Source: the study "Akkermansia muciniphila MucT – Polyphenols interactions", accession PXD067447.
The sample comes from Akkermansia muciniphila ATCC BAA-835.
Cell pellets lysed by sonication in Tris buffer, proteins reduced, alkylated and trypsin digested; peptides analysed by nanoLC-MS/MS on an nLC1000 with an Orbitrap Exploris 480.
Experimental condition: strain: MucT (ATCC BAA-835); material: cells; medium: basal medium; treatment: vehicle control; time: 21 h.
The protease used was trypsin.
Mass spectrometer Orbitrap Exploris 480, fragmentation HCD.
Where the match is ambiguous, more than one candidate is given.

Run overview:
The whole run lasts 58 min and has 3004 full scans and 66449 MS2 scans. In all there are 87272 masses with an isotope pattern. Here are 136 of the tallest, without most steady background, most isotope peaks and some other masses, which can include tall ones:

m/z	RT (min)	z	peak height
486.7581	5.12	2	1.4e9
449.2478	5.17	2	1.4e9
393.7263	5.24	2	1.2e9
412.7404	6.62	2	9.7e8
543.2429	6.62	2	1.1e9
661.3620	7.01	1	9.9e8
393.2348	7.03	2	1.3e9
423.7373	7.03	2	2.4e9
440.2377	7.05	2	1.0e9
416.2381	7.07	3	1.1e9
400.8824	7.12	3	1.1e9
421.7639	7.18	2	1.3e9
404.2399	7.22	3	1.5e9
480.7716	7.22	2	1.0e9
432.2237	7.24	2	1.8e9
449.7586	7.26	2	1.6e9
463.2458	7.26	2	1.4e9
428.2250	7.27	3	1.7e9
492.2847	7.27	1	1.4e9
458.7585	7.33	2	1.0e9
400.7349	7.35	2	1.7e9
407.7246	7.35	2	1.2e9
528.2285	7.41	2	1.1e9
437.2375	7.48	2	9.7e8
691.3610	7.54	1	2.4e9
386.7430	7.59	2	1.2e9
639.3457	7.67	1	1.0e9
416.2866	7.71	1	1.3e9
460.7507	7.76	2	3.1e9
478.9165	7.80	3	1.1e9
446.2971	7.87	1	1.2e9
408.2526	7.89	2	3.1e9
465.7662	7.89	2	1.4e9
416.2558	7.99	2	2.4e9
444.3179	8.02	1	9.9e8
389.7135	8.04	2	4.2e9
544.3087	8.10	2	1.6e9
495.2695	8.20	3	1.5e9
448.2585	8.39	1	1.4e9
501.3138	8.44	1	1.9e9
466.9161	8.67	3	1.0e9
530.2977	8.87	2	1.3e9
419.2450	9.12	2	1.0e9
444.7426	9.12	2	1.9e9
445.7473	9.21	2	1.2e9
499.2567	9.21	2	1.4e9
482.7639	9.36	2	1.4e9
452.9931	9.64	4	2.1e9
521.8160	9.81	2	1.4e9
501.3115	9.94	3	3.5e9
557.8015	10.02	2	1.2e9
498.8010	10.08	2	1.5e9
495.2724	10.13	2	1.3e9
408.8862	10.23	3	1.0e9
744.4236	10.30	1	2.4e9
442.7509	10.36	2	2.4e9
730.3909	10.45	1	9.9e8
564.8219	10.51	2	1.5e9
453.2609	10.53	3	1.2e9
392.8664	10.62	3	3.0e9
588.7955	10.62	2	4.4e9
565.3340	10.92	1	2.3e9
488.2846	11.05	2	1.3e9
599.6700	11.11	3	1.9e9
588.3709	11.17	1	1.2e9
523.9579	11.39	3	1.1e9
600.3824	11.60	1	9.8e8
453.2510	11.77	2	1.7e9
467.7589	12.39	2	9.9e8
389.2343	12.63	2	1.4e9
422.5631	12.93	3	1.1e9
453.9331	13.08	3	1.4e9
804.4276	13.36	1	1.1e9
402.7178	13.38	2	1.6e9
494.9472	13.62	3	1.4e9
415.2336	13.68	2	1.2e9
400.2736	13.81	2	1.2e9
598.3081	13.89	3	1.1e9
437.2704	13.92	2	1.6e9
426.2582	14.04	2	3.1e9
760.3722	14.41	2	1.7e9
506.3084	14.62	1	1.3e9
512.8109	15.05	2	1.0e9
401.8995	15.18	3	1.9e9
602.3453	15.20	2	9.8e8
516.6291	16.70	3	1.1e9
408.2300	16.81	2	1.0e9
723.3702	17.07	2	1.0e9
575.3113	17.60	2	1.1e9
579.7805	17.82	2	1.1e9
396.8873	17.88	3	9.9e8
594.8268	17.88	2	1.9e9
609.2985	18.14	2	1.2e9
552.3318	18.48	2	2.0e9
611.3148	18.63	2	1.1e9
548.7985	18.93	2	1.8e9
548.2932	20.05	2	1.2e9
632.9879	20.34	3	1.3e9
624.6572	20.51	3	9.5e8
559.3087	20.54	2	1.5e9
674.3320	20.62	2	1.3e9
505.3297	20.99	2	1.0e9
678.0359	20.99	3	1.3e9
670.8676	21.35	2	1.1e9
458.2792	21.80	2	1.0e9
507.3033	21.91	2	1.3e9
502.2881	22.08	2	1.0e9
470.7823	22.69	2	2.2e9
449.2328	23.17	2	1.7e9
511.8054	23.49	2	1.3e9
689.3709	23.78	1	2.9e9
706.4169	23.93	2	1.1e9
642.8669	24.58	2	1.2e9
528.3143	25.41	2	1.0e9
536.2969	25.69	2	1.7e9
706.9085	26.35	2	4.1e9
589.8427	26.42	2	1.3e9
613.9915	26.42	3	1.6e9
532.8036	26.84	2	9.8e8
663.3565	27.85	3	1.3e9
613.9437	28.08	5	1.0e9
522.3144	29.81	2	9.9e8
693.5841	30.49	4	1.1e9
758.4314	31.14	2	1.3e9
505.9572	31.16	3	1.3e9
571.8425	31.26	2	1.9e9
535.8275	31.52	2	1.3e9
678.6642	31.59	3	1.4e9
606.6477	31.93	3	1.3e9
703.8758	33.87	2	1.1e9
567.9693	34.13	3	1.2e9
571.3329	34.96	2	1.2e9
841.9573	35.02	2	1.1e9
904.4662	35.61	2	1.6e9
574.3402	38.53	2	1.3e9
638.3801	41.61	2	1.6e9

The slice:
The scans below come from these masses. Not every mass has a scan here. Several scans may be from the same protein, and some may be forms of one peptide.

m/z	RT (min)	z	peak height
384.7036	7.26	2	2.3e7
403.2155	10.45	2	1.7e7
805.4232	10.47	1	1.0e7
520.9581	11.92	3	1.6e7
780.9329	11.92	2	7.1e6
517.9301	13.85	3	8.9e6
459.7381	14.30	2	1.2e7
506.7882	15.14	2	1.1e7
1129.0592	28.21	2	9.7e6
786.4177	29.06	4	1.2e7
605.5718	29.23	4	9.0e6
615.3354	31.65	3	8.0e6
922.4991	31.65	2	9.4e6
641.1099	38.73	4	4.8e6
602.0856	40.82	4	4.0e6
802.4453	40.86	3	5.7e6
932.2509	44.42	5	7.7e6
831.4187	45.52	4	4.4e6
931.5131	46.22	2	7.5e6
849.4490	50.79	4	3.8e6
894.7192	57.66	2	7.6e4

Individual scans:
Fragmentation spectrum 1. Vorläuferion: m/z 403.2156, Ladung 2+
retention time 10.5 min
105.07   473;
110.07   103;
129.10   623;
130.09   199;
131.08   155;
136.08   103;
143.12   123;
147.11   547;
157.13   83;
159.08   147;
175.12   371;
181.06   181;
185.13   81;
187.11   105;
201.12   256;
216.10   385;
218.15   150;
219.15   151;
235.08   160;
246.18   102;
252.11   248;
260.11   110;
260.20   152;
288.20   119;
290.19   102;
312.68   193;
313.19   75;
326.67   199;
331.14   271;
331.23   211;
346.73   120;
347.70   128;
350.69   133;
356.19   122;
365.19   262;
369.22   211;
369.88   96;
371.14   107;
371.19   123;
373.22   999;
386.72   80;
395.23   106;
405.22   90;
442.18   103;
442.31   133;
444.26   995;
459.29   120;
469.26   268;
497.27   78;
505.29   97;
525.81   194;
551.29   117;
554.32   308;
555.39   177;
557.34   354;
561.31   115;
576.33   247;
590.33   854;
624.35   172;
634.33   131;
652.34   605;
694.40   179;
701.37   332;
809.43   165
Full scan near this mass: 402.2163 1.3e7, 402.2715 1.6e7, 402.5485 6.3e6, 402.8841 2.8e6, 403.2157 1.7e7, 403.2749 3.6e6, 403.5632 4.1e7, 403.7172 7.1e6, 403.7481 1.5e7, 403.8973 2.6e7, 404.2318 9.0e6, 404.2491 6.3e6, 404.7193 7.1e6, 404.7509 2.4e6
Peak annotations: 147.11 y1 +K, 260.20 y2 +L, 331.23 y3 +A, 459.29 y4 +Q, 590.33 y5 +M, 216.10 b2 +SQ, 129.10 y1-H2O, 130.09 y1-NH3, 701.37 y6-NH3
Peptide: SQMQALK [almost certain, 99%]
From: Polysaccharide deacetylase (Amuc_1616, B2ULZ2)
Another precursor seems to contribute: TGLKDHLAPTR [z=3] - 159.08 b2, 175.12 y1, 373.22 y3, 444.26 y4, 557.34 y5, 652.34 b6, 694.40 y6, 809.43 y7

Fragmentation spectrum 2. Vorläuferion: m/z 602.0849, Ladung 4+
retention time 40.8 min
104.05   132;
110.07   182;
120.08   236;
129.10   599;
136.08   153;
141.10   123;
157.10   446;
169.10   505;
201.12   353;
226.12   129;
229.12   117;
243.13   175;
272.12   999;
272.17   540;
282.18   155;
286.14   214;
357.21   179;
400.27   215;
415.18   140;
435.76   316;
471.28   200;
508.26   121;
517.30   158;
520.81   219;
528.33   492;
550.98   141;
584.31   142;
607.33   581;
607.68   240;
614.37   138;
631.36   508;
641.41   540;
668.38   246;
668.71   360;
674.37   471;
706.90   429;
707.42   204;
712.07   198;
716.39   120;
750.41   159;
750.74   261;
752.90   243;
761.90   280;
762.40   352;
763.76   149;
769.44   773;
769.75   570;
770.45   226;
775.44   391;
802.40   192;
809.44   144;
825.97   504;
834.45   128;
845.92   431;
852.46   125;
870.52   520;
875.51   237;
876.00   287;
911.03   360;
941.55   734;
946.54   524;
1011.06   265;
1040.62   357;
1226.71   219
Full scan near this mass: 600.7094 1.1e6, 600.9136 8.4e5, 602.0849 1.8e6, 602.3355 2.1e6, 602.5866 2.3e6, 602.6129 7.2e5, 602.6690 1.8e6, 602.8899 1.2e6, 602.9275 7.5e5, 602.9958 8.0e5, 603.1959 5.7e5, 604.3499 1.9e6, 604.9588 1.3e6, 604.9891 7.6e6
Peak annotations: 272.17 y2 +PR, 400.27 y3 +K, 528.33 y4 +Q, 641.41 y5 +L, 870.52 y7 +TQ, 435.76 y7^2, 941.55 y8 +A, 471.28 y8^2, 1040.62 y9 +V, 520.81 y9^2, 1226.71 y11 +SV, 775.44 y14^2 +HSV, 517.30 y14^3, 825.97 y15^2 +T, 550.98 y15^3, 875.51 y16^2 +V, 911.03 y17^2 +A, 607.68 y17^3, 946.54 y18^2 +A, 631.36 y18^3, 1011.06 y19^2 +E, 674.37 y19^3, 712.07 y20^3 +L, 750.41 y21^3 +D, 157.10 b2 +VG, 272.12 b3 +D, 129.10 a2, 201.12 internal VT, 229.12 internal DL, 243.13 internal LE, 286.14 internal GDL, 357.21 internal SVVA, 415.18 internal GDLE, 110.07 immonium H, 750.74 y21^3+i
Peptide: VGDLEAAVTHSVSVVATQLQKPR [almost certain, 99%]
From: MotA/TolQ/ExbB proton channel (Amuc_1238, B2URH8)

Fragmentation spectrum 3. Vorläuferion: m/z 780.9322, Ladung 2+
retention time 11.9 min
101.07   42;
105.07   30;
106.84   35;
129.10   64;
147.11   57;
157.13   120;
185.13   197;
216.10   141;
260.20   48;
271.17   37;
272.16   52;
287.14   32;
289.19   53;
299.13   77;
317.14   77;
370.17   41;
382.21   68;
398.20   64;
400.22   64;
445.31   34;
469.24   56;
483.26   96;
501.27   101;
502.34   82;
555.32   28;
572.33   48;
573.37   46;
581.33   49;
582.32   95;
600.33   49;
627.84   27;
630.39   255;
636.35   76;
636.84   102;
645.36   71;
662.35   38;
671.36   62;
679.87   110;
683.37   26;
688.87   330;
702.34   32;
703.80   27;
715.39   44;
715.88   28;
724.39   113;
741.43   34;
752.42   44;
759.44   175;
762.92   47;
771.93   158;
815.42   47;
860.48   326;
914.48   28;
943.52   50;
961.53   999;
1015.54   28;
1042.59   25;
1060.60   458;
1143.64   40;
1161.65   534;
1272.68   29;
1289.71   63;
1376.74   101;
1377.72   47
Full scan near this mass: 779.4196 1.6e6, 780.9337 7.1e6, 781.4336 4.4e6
Peak annotations: 147.11 y1 +K, 260.20 y2 +L, 445.31 y4 +GK, 502.34 y5 +G, 573.37 y6 +A, 630.39 y7 +G, 759.44 y8 +E, 860.48 y9 +T, 961.53 y10 +T, 1060.60 y11 +V, 1161.65 y12 +T, 581.33 y12^2, 1289.71 y13 +Q, 645.36 y13^2, 1376.74 y14 +S, 688.87 y14^2, 724.39 y15^2 +A, 185.13 b2 +LA, 272.16 b3 +S, 400.22 b4 +Q, 501.27 b5 +T, 600.33 b6 +V, 129.10 y1-H2O, 741.43 y8-H2O, 943.52 y10-H2O, 1042.59 y11-H2O, 1143.64 y12-H2O, 1272.68 y13-NH3, 636.35 y13-H2O^2, 636.84 y13-NH3^2, 679.87 y14-H2O^2, 715.88 y15-NH3^2, 382.21 b4-H2O, 483.26 b5-H2O, 582.32 b6-H2O, 683.37 b7-H2O, 157.13 a2, 771.93 precursor-H2O^2, 216.10 internal SQ, 287.14 internal ASQ, 299.13 internal SQT-H2O, 317.14 internal SQT, 101.07 immonium Q
Peptide: LASQTVTTEGAGGKLK [almost certain, 99%]
From: Nucleoid-associated protein Amuc_1227 (Amuc_1227, B2URG7)

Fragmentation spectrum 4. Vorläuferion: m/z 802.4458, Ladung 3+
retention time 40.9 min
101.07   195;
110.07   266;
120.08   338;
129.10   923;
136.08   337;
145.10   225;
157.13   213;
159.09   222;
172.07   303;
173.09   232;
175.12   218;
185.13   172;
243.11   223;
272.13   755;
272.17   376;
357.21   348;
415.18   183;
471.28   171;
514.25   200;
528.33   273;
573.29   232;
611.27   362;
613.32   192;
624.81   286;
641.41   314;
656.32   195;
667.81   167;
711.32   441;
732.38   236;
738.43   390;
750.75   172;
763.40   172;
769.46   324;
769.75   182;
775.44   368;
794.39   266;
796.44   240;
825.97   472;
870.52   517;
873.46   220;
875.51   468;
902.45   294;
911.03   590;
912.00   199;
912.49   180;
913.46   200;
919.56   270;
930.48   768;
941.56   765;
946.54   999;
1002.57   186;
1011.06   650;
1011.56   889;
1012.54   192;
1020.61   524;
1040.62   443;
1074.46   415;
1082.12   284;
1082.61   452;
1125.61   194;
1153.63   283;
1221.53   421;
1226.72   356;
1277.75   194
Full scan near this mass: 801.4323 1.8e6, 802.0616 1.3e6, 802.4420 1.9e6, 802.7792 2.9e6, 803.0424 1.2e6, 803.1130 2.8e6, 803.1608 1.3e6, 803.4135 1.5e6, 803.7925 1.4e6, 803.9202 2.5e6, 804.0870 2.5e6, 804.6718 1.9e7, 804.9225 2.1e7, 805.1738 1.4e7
Same neutral mass as scan 2, at another charge and at about the same time. The peaks in common include scan 2's y9, y11, y14^2, y15^2, y16^2, y17^2, y18^2 and y19^2.
Peak annotations: 175.12 y1 +R, 272.17 y2 +P, 528.33 y4 +QK, 641.41 y5 +L, 870.52 y7 +TQ, 941.56 y8 +A, 471.28 y8^2, 1040.62 y9 +V, 1226.72 y11 +SV, 775.44 y14^2 +HSV, 825.97 y15^2 +T, 875.51 y16^2 +V, 911.03 y17^2 +A, 946.54 y18^2 +A, 1011.06 y19^2 +E, 1153.63 y22^2 +GDL, 272.13 b3 +VGD, 514.25 b5 +LE, 656.32 b7 +AA, 624.81 b13-H2O^2, 930.48 b19-H2O^2, 129.10 a2, 796.44 precursor-H2O^3, 145.10 internal AT-CO, 173.09 internal AT, 357.21 internal SVVA, 415.18 internal GDLE, 101.07 immonium Q, 110.07 immonium H, 1011.56 y19^2+i
Peptide: VGDLEAAVTHSVSVVATQLQKPR [almost certain, 99%]
From: MotA/TolQ/ExbB proton channel (Amuc_1238, B2URH8)

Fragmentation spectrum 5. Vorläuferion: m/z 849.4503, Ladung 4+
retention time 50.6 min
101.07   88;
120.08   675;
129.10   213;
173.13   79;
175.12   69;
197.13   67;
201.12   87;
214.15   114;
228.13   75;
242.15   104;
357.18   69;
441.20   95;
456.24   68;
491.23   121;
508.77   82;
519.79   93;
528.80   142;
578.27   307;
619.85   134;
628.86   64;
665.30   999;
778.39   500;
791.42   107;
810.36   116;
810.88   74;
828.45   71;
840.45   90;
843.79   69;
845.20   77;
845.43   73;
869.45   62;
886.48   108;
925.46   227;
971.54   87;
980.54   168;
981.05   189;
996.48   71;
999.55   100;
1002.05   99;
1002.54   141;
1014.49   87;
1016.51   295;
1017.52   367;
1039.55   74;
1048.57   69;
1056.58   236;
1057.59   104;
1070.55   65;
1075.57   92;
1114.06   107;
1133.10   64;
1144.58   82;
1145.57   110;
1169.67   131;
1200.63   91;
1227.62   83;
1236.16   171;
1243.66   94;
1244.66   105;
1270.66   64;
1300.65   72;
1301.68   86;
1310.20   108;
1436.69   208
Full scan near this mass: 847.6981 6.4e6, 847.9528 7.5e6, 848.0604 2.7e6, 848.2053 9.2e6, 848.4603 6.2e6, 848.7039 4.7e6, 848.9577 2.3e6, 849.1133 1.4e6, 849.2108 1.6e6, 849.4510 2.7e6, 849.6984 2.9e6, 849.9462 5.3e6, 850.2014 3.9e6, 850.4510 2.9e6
Peak annotations: 175.12 y1 +R, 1075.57 y9, 840.45 y14^2, 1002.05 y17^2 +PII, 1133.10 y19^2 +DF, 1270.66 y21^2 +FQ, 242.15 b2 +QI, 1002.54 b9, 1227.62 b11-H2O, 101.07 a1, 214.15 a2, 845.20 precursor-NH3^4, 120.08 immonium F
Peptide: QIVQSADLFQDFPIIKFIDTNKNLNDTTR [highly likely, 90%]
From: Uncharacterized protein (Amuc_2153, B2UPT3)

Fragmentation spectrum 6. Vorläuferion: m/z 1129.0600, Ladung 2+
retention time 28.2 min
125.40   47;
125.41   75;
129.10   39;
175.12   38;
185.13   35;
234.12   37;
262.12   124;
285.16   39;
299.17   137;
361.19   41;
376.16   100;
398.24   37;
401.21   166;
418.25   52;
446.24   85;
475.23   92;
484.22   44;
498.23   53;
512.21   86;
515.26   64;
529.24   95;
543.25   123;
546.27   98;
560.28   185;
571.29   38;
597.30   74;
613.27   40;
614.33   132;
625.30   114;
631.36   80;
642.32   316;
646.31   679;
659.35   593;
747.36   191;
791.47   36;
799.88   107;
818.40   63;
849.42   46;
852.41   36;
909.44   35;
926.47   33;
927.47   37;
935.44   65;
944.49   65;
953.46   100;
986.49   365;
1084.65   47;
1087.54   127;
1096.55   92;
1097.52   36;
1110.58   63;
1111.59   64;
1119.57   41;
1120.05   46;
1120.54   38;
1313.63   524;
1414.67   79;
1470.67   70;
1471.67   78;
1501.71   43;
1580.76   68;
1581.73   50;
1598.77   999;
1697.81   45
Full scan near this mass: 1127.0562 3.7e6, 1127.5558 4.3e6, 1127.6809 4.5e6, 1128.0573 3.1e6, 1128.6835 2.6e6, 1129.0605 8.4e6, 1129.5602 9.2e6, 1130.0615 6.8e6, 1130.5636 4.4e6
Peak annotations: 646.31 y7, 747.36 y8 +T, 818.40 y9 +A, 986.49 y11 +PA, 1087.54 y12 +T, 1313.63 y14 +PE, 1501.71 y16 +ST, 1598.77 y17 +P, 799.88 y17^2, 849.42 y18^2 +V, 185.13 b2 +AL, 299.17 b3 +N, 446.24 b4 +F, 560.28 b5 +N, 659.35 b6 +V, 944.49 b9 +PST, 129.10 y1-H2O, 1580.76 y17-H2O, 1581.73 y17-NH3, 543.25 b5-NH3, 642.32 b6-NH3, 926.47 b9-H2O, 418.25 a4, 631.36 a6, 1120.05 precursor-H2O^2, 1120.54 precursor-NH3^2, 234.12 internal NF-CO, 262.12 internal NF, 361.19 internal FNV, 376.16 internal NFN, 475.23 internal NFNV, 927.47 b9-H2O+i
Peptide: ALNFNVPSTPETPAATPGNSSGK [almost certain, 99%]
From: Polysaccharide deacetylase (Amuc_1616, B2ULZ2)

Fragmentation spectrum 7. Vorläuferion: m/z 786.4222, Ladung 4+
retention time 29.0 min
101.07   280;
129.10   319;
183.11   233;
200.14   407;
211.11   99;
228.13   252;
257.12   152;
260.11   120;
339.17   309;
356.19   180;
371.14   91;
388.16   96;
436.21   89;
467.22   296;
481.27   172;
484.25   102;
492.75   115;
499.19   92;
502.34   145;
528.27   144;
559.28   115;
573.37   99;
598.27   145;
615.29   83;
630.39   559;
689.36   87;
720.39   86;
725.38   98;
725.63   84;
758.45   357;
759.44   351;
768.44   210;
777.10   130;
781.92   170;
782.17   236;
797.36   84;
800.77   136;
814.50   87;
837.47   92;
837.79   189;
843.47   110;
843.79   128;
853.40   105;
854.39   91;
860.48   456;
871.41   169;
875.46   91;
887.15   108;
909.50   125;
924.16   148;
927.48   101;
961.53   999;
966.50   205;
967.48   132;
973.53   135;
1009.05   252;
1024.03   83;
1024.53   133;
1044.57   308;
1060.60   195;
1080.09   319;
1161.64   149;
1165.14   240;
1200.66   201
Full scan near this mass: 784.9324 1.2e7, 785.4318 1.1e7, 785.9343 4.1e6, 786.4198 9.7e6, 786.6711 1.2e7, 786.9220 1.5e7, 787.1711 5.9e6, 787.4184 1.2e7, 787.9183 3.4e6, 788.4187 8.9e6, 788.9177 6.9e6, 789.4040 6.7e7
Relative to scan 3, this peptide measures about 1581.81 Da heavier. The peaks in common include that scan's y5, y6, y7, y8, y9, y10, y11 and y12.
Peak annotations: 502.34 y5, 573.37 y6 +A, 630.39 y7 +G, 759.44 y8 +E, 860.48 y9 +T, 961.53 y10 +T, 481.27 y10^2, 1060.60 y11 +V, 1161.64 y12 +T, 909.50 y18^2, 973.53 y19^2 +Q, 1009.05 y20^2 +A, 1044.57 y21^2 +A, 1080.09 y22^2 +A, 720.39 y22^3, 1165.14 y24^2 +GL, 777.10 y24^3, 1200.66 y25^2 +A, 800.77 y25^3, 843.47 y26^3 +Q, 887.15 y27^3 +M, 228.13 b2 +QV, 356.19 b3 +Q, 484.25 b4 +Q, 615.29 b5 +M, 871.41 b8 +QAG, 927.48 b18^2, 129.10 y1-H2O, 211.11 b2-NH3, 339.17 b3-NH3, 467.22 b4-NH3, 598.27 b5-NH3, 797.36 b7-NH3, 853.40 b8-H2O, 854.39 b8-NH3, 967.48 b9-NH3, 875.46 b17-NH3^2, 101.07 a1, 200.14 a2, 781.92 precursor-H2O^4, 782.17 precursor-NH3^4, 257.12 internal QQ, 260.11 internal QM, 388.16 internal QQM
Peptide: QVQQMQAGLAAAQEKLASQTVTTEGAGGKLK [almost certain, 99%]
From: Nucleoid-associated protein Amuc_1227 (Amuc_1227, B2URG7)

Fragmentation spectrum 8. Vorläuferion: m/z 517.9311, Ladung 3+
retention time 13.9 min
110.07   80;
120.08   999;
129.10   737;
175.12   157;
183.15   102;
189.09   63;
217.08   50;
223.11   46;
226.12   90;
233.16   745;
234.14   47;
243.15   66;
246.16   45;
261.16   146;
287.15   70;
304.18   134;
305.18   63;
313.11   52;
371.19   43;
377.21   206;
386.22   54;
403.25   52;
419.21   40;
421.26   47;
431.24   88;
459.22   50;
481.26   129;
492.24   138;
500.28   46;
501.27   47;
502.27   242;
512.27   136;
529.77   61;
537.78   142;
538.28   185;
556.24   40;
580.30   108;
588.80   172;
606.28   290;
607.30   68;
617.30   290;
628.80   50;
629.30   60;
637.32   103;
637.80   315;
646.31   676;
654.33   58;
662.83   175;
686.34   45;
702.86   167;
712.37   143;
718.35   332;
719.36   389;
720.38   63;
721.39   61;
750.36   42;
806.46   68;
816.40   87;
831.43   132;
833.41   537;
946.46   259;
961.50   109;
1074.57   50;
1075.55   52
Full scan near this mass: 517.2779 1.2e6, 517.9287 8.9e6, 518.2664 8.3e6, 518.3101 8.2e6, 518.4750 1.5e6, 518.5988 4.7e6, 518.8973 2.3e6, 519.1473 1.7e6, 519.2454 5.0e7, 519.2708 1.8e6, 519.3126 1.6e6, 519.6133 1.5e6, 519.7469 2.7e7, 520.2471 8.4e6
Peak annotations: 175.12 y1 +R, 377.21 y3 +TT, 492.24 y4 +D, 606.28 y5 +N, 961.50 y8 +KNL, 481.26 y8^2, 1075.55 y9 +N, 538.28 y9^2, 588.80 y10^2 +T, 646.31 y11^2 +D, 702.86 y12^2 +I, 261.16 b2 +FI, 719.36 b6, 833.41 b7 +N, 529.77 y9-NH3^2, 580.30 y10-NH3^2, 637.32 y11-H2O^2, 637.80 y11-NH3^2, 243.15 b2-H2O, 459.22 b4-H2O, 816.40 b7-NH3, 233.16 a2, 189.09 internal DT-CO, 217.08 internal DT, 120.08 immonium F
Peptide: FIDTNKNLNDTTR [almost certain, 99%]
From: Uncharacterized protein (Amuc_2153, B2UPT3)

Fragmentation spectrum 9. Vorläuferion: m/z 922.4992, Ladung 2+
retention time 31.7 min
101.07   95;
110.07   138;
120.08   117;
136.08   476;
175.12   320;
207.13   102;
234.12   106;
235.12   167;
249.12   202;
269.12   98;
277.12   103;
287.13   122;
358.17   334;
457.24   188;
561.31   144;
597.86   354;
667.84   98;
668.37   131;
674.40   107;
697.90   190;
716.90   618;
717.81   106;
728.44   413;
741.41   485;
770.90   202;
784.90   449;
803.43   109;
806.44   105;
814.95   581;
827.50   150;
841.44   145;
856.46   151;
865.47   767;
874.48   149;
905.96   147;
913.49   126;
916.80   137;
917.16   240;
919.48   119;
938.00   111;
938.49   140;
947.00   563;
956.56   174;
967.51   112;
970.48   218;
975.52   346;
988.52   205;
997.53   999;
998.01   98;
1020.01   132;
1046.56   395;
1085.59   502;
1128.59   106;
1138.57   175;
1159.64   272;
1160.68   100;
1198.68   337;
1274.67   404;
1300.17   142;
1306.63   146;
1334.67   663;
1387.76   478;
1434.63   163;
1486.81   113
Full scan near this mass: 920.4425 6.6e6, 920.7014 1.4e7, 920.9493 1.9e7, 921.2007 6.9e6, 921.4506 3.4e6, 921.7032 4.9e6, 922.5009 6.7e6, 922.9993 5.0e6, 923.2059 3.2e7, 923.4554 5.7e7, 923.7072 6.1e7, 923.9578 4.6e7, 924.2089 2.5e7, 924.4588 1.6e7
Peak annotations: 561.31 y5, 674.40 y6 +I, 803.43 y7 +E, 874.48 y8 +A, 975.52 y9 +T, 1046.56 y10 +A, 1159.64 y11 +L, 1274.67 y12 +D, 1387.76 y13 +L, 1486.81 y14 +V, 287.13 b3 +GTQ, 358.17 b4 +A, 457.24 b5 +V, 856.46 y8-H2O, 269.12 b3-H2O, 913.49 precursor-H2O^2, 101.07 immonium Q
Peptide: GTQAVLDLATAEIGNSRK [almost certain, 99%]
From: Polysaccharide deacetylase (Amuc_1616, B2ULZ2)

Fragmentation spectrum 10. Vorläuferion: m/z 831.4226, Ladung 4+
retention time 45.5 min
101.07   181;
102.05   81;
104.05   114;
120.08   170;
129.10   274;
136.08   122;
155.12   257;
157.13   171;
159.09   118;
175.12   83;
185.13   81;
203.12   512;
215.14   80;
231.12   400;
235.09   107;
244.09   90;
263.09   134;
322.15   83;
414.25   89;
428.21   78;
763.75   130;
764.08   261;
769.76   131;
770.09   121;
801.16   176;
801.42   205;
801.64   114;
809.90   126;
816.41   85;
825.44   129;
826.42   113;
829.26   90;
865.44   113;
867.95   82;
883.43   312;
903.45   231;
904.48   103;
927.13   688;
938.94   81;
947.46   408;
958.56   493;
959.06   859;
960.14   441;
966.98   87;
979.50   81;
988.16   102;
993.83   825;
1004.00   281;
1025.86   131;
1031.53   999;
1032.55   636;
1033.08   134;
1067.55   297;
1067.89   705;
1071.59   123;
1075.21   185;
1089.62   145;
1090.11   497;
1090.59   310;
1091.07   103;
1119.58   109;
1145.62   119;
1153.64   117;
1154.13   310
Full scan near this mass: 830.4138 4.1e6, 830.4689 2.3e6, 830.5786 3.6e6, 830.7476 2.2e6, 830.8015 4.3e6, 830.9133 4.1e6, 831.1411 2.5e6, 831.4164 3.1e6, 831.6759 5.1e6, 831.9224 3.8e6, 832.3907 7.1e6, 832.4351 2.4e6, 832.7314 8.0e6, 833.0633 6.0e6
Peak annotations: 175.12 y1 +R, 966.98 y18^2, 816.41 y22^3, 865.44 y23^3 +F, 903.45 y24^3 +N, 927.13 y25^3 +A, 960.14 y26^3 +V, 993.83 y27^3 +T, 1031.53 y28^3 +L, 1075.21 y29^3 +M, 231.12 b2 +VM, 203.12 a2, 244.09 internal EGG, 101.07 immonium Q, 102.05 immonium E, 104.05 immonium M, 120.08 immonium F
Peptide: VMLTVANFMLRNPSAQFEEVREIASAEGGR [highly likely, 90%]
From: MotA/TolQ/ExbB proton channel (Amuc_1238, B2URH8)

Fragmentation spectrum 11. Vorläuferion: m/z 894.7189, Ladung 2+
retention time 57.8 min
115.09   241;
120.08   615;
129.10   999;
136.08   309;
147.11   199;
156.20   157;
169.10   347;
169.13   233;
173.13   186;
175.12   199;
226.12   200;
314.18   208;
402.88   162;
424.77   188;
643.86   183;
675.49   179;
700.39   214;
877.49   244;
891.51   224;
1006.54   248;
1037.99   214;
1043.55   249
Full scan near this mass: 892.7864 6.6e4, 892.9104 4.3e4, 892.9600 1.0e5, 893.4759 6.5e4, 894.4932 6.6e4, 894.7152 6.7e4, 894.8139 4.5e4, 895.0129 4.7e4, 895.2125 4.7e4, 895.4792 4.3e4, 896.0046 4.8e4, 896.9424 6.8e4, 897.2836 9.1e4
Peak annotations: no assignments
Peptide: unknown

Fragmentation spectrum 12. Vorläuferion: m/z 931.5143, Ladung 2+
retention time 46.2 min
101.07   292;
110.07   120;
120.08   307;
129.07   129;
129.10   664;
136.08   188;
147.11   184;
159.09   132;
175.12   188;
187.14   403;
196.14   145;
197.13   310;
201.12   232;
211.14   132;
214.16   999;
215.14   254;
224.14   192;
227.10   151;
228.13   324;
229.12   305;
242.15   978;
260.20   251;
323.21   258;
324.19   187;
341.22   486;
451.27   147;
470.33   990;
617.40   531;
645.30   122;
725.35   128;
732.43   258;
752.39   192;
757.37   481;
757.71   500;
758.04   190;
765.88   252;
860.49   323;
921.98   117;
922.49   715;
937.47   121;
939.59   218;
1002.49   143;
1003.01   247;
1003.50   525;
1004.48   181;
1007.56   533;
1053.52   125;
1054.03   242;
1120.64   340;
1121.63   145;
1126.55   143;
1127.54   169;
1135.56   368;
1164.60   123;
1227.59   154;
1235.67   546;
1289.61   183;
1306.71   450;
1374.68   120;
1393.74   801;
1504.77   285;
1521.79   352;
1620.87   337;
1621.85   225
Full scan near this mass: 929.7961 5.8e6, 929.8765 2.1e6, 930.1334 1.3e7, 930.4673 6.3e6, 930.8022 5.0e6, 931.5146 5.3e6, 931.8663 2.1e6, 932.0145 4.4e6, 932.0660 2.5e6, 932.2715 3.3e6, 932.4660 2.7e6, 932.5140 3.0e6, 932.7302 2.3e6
Peak annotations: 147.11 y1 +K, 260.20 y2 +I, 470.33 y4 +PI, 617.40 y5 +F, 732.43 y6 +D, 860.49 y7 +Q, 1007.56 y8 +F, 1120.64 y9 +L, 1235.67 y10 +D, 1306.71 y11 +A, 1393.74 y12 +S, 1521.79 y13 +Q, 1620.87 y14 +V, 242.15 b2 +QI, 341.22 b3 +V, 129.10 y1-H2O, 1504.77 y13-NH3, 224.14 b2-H2O, 323.21 b3-H2O, 324.19 b3-NH3, 451.27 b4-H2O, 725.35 b7-NH3, 1374.68 b12-H2O, 101.07 a1, 214.16 a2, 201.12 internal DL-CO, 211.14 internal PI, 228.13 internal VQ, 229.12 internal DL, 120.08 immonium F
Peptide: QIVQSADLFQDFPIIK [highly likely, 90%]
From: Uncharacterized protein (Amuc_2153, B2UPT3)

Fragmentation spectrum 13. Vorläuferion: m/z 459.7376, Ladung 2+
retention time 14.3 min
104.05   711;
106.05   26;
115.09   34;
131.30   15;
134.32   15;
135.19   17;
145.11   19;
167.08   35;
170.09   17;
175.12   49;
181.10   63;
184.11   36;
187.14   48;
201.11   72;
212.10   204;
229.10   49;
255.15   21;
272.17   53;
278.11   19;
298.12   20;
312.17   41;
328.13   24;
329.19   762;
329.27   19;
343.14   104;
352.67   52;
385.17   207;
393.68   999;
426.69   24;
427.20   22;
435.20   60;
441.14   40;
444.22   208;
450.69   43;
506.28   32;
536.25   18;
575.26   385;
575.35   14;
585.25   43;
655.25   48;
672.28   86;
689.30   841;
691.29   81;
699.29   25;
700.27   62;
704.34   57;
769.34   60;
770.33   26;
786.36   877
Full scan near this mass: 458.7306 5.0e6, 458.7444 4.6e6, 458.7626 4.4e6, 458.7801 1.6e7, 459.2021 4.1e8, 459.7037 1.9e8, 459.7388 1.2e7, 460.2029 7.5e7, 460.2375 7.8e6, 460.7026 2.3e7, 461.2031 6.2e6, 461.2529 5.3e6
Peak annotations: 175.12 y1 +R, 435.20 y3 +EM, 536.25 y4 +T, 704.34 y6 +PA, 352.67 y6^2, 187.14 a2, 104.05 immonium M
Peptide: TLPATEMR [highly likely, 90%]
From: Polysaccharide deacetylase (Amuc_1616, B2ULZ2)
Another precursor seems to contribute: MPNMDGPR [z=2] - 229.10 b2, 272.17 y2, 329.19 y3, 343.14 b3, 444.22 y4, 575.26 y5, 689.30 y6, 786.36 y7

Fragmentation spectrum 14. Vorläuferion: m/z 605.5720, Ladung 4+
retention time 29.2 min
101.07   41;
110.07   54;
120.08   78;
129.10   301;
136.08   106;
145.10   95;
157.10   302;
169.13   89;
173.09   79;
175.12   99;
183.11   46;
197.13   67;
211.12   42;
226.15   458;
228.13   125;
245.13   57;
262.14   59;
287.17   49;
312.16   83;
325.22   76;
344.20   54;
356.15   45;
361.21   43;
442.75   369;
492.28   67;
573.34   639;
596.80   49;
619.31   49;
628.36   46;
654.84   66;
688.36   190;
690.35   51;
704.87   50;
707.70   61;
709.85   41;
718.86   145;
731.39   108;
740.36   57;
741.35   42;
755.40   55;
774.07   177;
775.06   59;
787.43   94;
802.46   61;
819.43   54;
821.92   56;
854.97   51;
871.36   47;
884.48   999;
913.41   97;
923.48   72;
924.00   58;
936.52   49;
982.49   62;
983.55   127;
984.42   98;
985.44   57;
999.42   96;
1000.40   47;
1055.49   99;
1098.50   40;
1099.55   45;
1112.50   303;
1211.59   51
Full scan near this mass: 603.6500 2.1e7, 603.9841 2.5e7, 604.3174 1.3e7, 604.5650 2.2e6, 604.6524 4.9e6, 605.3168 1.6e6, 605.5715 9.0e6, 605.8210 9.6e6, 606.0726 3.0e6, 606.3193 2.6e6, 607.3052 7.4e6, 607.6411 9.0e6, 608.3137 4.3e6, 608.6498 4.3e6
Peak annotations: 175.12 y1 +R, 573.34 y5, 287.17 y5^2, 688.36 y6 +D, 787.43 y7 +V, 884.48 y8 +P, 442.75 y8^2, 983.55 y9 +V, 492.28 y9^2, 854.97 y15^2, 923.48 y16^2 +H, 707.70 y19^3 +GAF, 731.39 y20^3 +A, 774.07 y22^3 +GA, 157.10 b2 +VG, 228.13 b3 +A, 1098.50 b11, 718.86 b14^2 +LPK, 709.85 b14-H2O^2, 129.10 a2, 169.13 internal VP-CO, 197.13 internal VP, 226.15 internal PK, 312.16 internal PVD, 325.22 internal PKV, 110.07 immonium H, 120.08 immonium F
Peptide: VGAAGAFHEEELPKVPVDPTSLR [almost certain, 99%]
From: MotA/TolQ/ExbB proton channel (Amuc_1238, B2URH8)

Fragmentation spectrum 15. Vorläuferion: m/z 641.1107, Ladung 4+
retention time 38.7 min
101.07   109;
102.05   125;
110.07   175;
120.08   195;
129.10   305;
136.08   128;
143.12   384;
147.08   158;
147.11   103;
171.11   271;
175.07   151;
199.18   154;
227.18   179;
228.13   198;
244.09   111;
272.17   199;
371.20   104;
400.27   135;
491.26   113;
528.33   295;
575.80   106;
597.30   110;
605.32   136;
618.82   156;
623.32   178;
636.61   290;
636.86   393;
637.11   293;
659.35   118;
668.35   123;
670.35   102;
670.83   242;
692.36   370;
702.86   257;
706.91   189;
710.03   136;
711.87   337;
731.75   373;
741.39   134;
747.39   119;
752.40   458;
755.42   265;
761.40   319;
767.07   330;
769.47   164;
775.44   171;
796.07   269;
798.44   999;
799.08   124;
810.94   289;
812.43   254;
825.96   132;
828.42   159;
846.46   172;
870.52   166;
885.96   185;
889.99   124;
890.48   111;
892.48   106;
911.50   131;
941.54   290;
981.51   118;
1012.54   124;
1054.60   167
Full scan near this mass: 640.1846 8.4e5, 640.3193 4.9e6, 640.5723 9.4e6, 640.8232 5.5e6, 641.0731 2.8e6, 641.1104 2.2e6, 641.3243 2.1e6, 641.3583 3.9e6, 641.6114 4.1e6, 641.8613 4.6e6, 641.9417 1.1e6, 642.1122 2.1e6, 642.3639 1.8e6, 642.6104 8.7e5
Relative to scan 4, the neutral mass is about 156.10 Da heavier. Shared peaks include scan 4's y2, y4, y7, y8, y14^2 and y15^2. Shifted by that mass: that scan's b5 to 670.35 (b6 here), b7 to 812.43 (b8 here).
Peak annotations: 272.17 y2 +PR, 400.27 y3 +K, 528.33 y4 +Q, 769.47 y6 +QL, 870.52 y7 +T, 941.54 y8 +A, 706.91 y13^2, 775.44 y14^2 +H, 825.96 y15^2 +T, 670.35 b6, 741.39 b7 +A, 371.20 b7^2, 812.43 b8 +A, 911.50 b9 +V, 1012.54 b10 +T, 618.82 b12^2 +HS, 668.35 b13^2 +V, 711.87 b14^2 +S, 761.40 b15^2 +V, 810.94 b16^2 +V, 846.46 b17^2 +A, 120.08 b2-NH3^2, 659.35 b13-H2O^2, 702.86 b14-H2O^2, 752.40 b15-H2O^2, 636.61 precursor-H2O^4, 636.86 precursor-NH3^4, 143.12 internal AV-CO, 171.11 internal AV, 101.07 immonium Q, 102.05 immonium E, 110.07 immonium H, 637.11 precursor-NH3^4+i
Peptide: RVGDLEAAVTHSVSVVATQLQKPR [almost certain, 99%]
From: MotA/TolQ/ExbB proton channel (Amuc_1238, B2URH8)

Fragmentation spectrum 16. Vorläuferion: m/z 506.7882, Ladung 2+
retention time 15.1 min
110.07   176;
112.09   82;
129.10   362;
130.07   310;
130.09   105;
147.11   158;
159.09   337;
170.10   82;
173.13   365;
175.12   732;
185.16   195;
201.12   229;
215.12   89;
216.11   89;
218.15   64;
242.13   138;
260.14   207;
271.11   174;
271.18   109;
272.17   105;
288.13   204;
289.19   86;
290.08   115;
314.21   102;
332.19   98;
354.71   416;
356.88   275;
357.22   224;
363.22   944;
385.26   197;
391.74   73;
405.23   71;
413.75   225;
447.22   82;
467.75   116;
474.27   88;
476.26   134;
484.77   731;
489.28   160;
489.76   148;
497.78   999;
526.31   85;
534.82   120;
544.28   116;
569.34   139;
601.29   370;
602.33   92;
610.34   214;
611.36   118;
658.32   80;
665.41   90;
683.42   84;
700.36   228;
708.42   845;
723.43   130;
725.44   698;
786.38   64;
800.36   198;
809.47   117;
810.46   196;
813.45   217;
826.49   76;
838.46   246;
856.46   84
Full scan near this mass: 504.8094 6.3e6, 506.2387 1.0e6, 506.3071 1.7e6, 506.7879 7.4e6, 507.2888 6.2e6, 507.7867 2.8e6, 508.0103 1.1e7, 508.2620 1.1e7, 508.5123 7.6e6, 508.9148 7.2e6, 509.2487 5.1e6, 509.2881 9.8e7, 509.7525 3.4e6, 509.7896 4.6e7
Peak annotations: 175.12 y1 +R, 385.26 y3 +PL, 725.44 y6 +PSR, 363.22 y6^2, 826.49 y7 +T, 413.75 y7^2, 288.13 b2 +WT, 838.46 b7, 271.18 y2-NH3, 611.36 y5-NH3, 708.42 y6-NH3, 354.71 y6-NH3^2, 809.47 y7-NH3, 405.23 y7-NH3^2, 260.14 a2, 810.46 a7, 497.78 precursor-H2O^2, 112.09 immonium R-NH3, 159.09 immonium W
Peptide: WTPSRPLR [highly likely, 90%]
From: Polysaccharide deacetylase (Amuc_1616, B2ULZ2)

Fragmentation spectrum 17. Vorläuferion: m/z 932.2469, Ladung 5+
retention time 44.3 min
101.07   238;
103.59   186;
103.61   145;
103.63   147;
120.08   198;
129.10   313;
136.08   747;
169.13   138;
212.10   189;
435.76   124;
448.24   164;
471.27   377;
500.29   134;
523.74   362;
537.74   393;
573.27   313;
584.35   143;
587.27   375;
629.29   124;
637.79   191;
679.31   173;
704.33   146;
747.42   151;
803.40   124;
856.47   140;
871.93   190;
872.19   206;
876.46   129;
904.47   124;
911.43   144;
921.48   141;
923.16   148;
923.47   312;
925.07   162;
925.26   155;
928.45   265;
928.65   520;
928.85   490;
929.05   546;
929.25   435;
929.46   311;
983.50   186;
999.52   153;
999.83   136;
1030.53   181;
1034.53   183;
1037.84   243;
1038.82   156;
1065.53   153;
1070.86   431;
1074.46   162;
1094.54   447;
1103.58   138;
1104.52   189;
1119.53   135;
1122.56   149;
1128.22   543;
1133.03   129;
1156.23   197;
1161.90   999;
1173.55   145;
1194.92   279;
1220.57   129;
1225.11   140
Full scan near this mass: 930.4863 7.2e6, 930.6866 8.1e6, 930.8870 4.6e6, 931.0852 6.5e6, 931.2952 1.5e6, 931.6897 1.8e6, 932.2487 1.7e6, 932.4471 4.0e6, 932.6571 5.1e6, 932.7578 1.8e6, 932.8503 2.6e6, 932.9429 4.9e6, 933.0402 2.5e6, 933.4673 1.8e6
Peak annotations: no assignments
Peptide: unknown

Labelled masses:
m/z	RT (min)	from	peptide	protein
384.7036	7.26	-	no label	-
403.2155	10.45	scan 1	SQMQALK	Polysaccharide deacetylase (B2ULZ2)
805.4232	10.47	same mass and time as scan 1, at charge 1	SQMQALK	Polysaccharide deacetylase (B2ULZ2)
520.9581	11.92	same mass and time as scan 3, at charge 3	LASQTVTTEGAGGKLK	Amuc_1227
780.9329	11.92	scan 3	LASQTVTTEGAGGKLK	Amuc_1227
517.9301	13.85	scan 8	FIDTNKNLNDTTR	Uncharacterized protein (B2UPT3)
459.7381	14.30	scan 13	TLPATEMR	Polysaccharide deacetylase (B2ULZ2)
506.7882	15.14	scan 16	WTPSRPLR	Polysaccharide deacetylase (B2ULZ2)
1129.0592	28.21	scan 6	ALNFNVPSTPETPAATPGNSSGK	Polysaccharide deacetylase (B2ULZ2)
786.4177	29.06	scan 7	QVQQMQAGLAAAQEKLASQTVTTEGAGGKLK	Amuc_1227
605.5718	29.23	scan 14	VGAAGAFHEEELPKVPVDPTSLR	MotA/TolQ/ExbB proton channel (B2URH8)
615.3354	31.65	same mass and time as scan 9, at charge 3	GTQAVLDLATAEIGNSRK	Polysaccharide deacetylase (B2ULZ2)
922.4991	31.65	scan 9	GTQAVLDLATAEIGNSRK	Polysaccharide deacetylase (B2ULZ2)
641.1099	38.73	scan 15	RVGDLEAAVTHSVSVVATQLQKPR	MotA/TolQ/ExbB proton channel (B2URH8)
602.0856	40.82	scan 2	VGDLEAAVTHSVSVVATQLQKPR	MotA/TolQ/ExbB proton channel (B2URH8)
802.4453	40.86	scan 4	VGDLEAAVTHSVSVVATQLQKPR	MotA/TolQ/ExbB proton channel (B2URH8)
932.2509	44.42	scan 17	no label	-
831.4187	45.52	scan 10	VMLTVANFMLRNPSAQFEEVREIASAEGGR	MotA/TolQ/ExbB proton channel (B2URH8)
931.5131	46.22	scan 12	QIVQSADLFQDFPIIK	Uncharacterized protein (B2UPT3)
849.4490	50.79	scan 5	QIVQSADLFQDFPIIKFIDTNKNLNDTTR	Uncharacterized protein (B2UPT3)
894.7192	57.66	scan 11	no label	-

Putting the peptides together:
- Scans 1, 6, 9, 13 and 16: 5 peptides of Polysaccharide deacetylase (Amuc_1616, B2ULZ2). These scans cover residues 141-148, 156-162, 266-283, 353-375 and 440-447 of its 488 residues.
- Scans 2, 4, 10, 14 and 15: 4 peptides of MotA/TolQ/ExbB proton channel (Amuc_1238, B2URH8). These scans cover residues 96-125 and 212-258 of its 263 residues.
- Scans 3 and 7: 2 peptides of Nucleoid-associated protein Amuc_1227 (Amuc_1227, B2URG7). These scans cover residues 9-39 of its 104 residues.
- Scans 5, 8 and 12: 3 peptides of Uncharacterized protein (Amuc_2153, B2UPT3). These scans cover residues 28-56 of its 266 residues.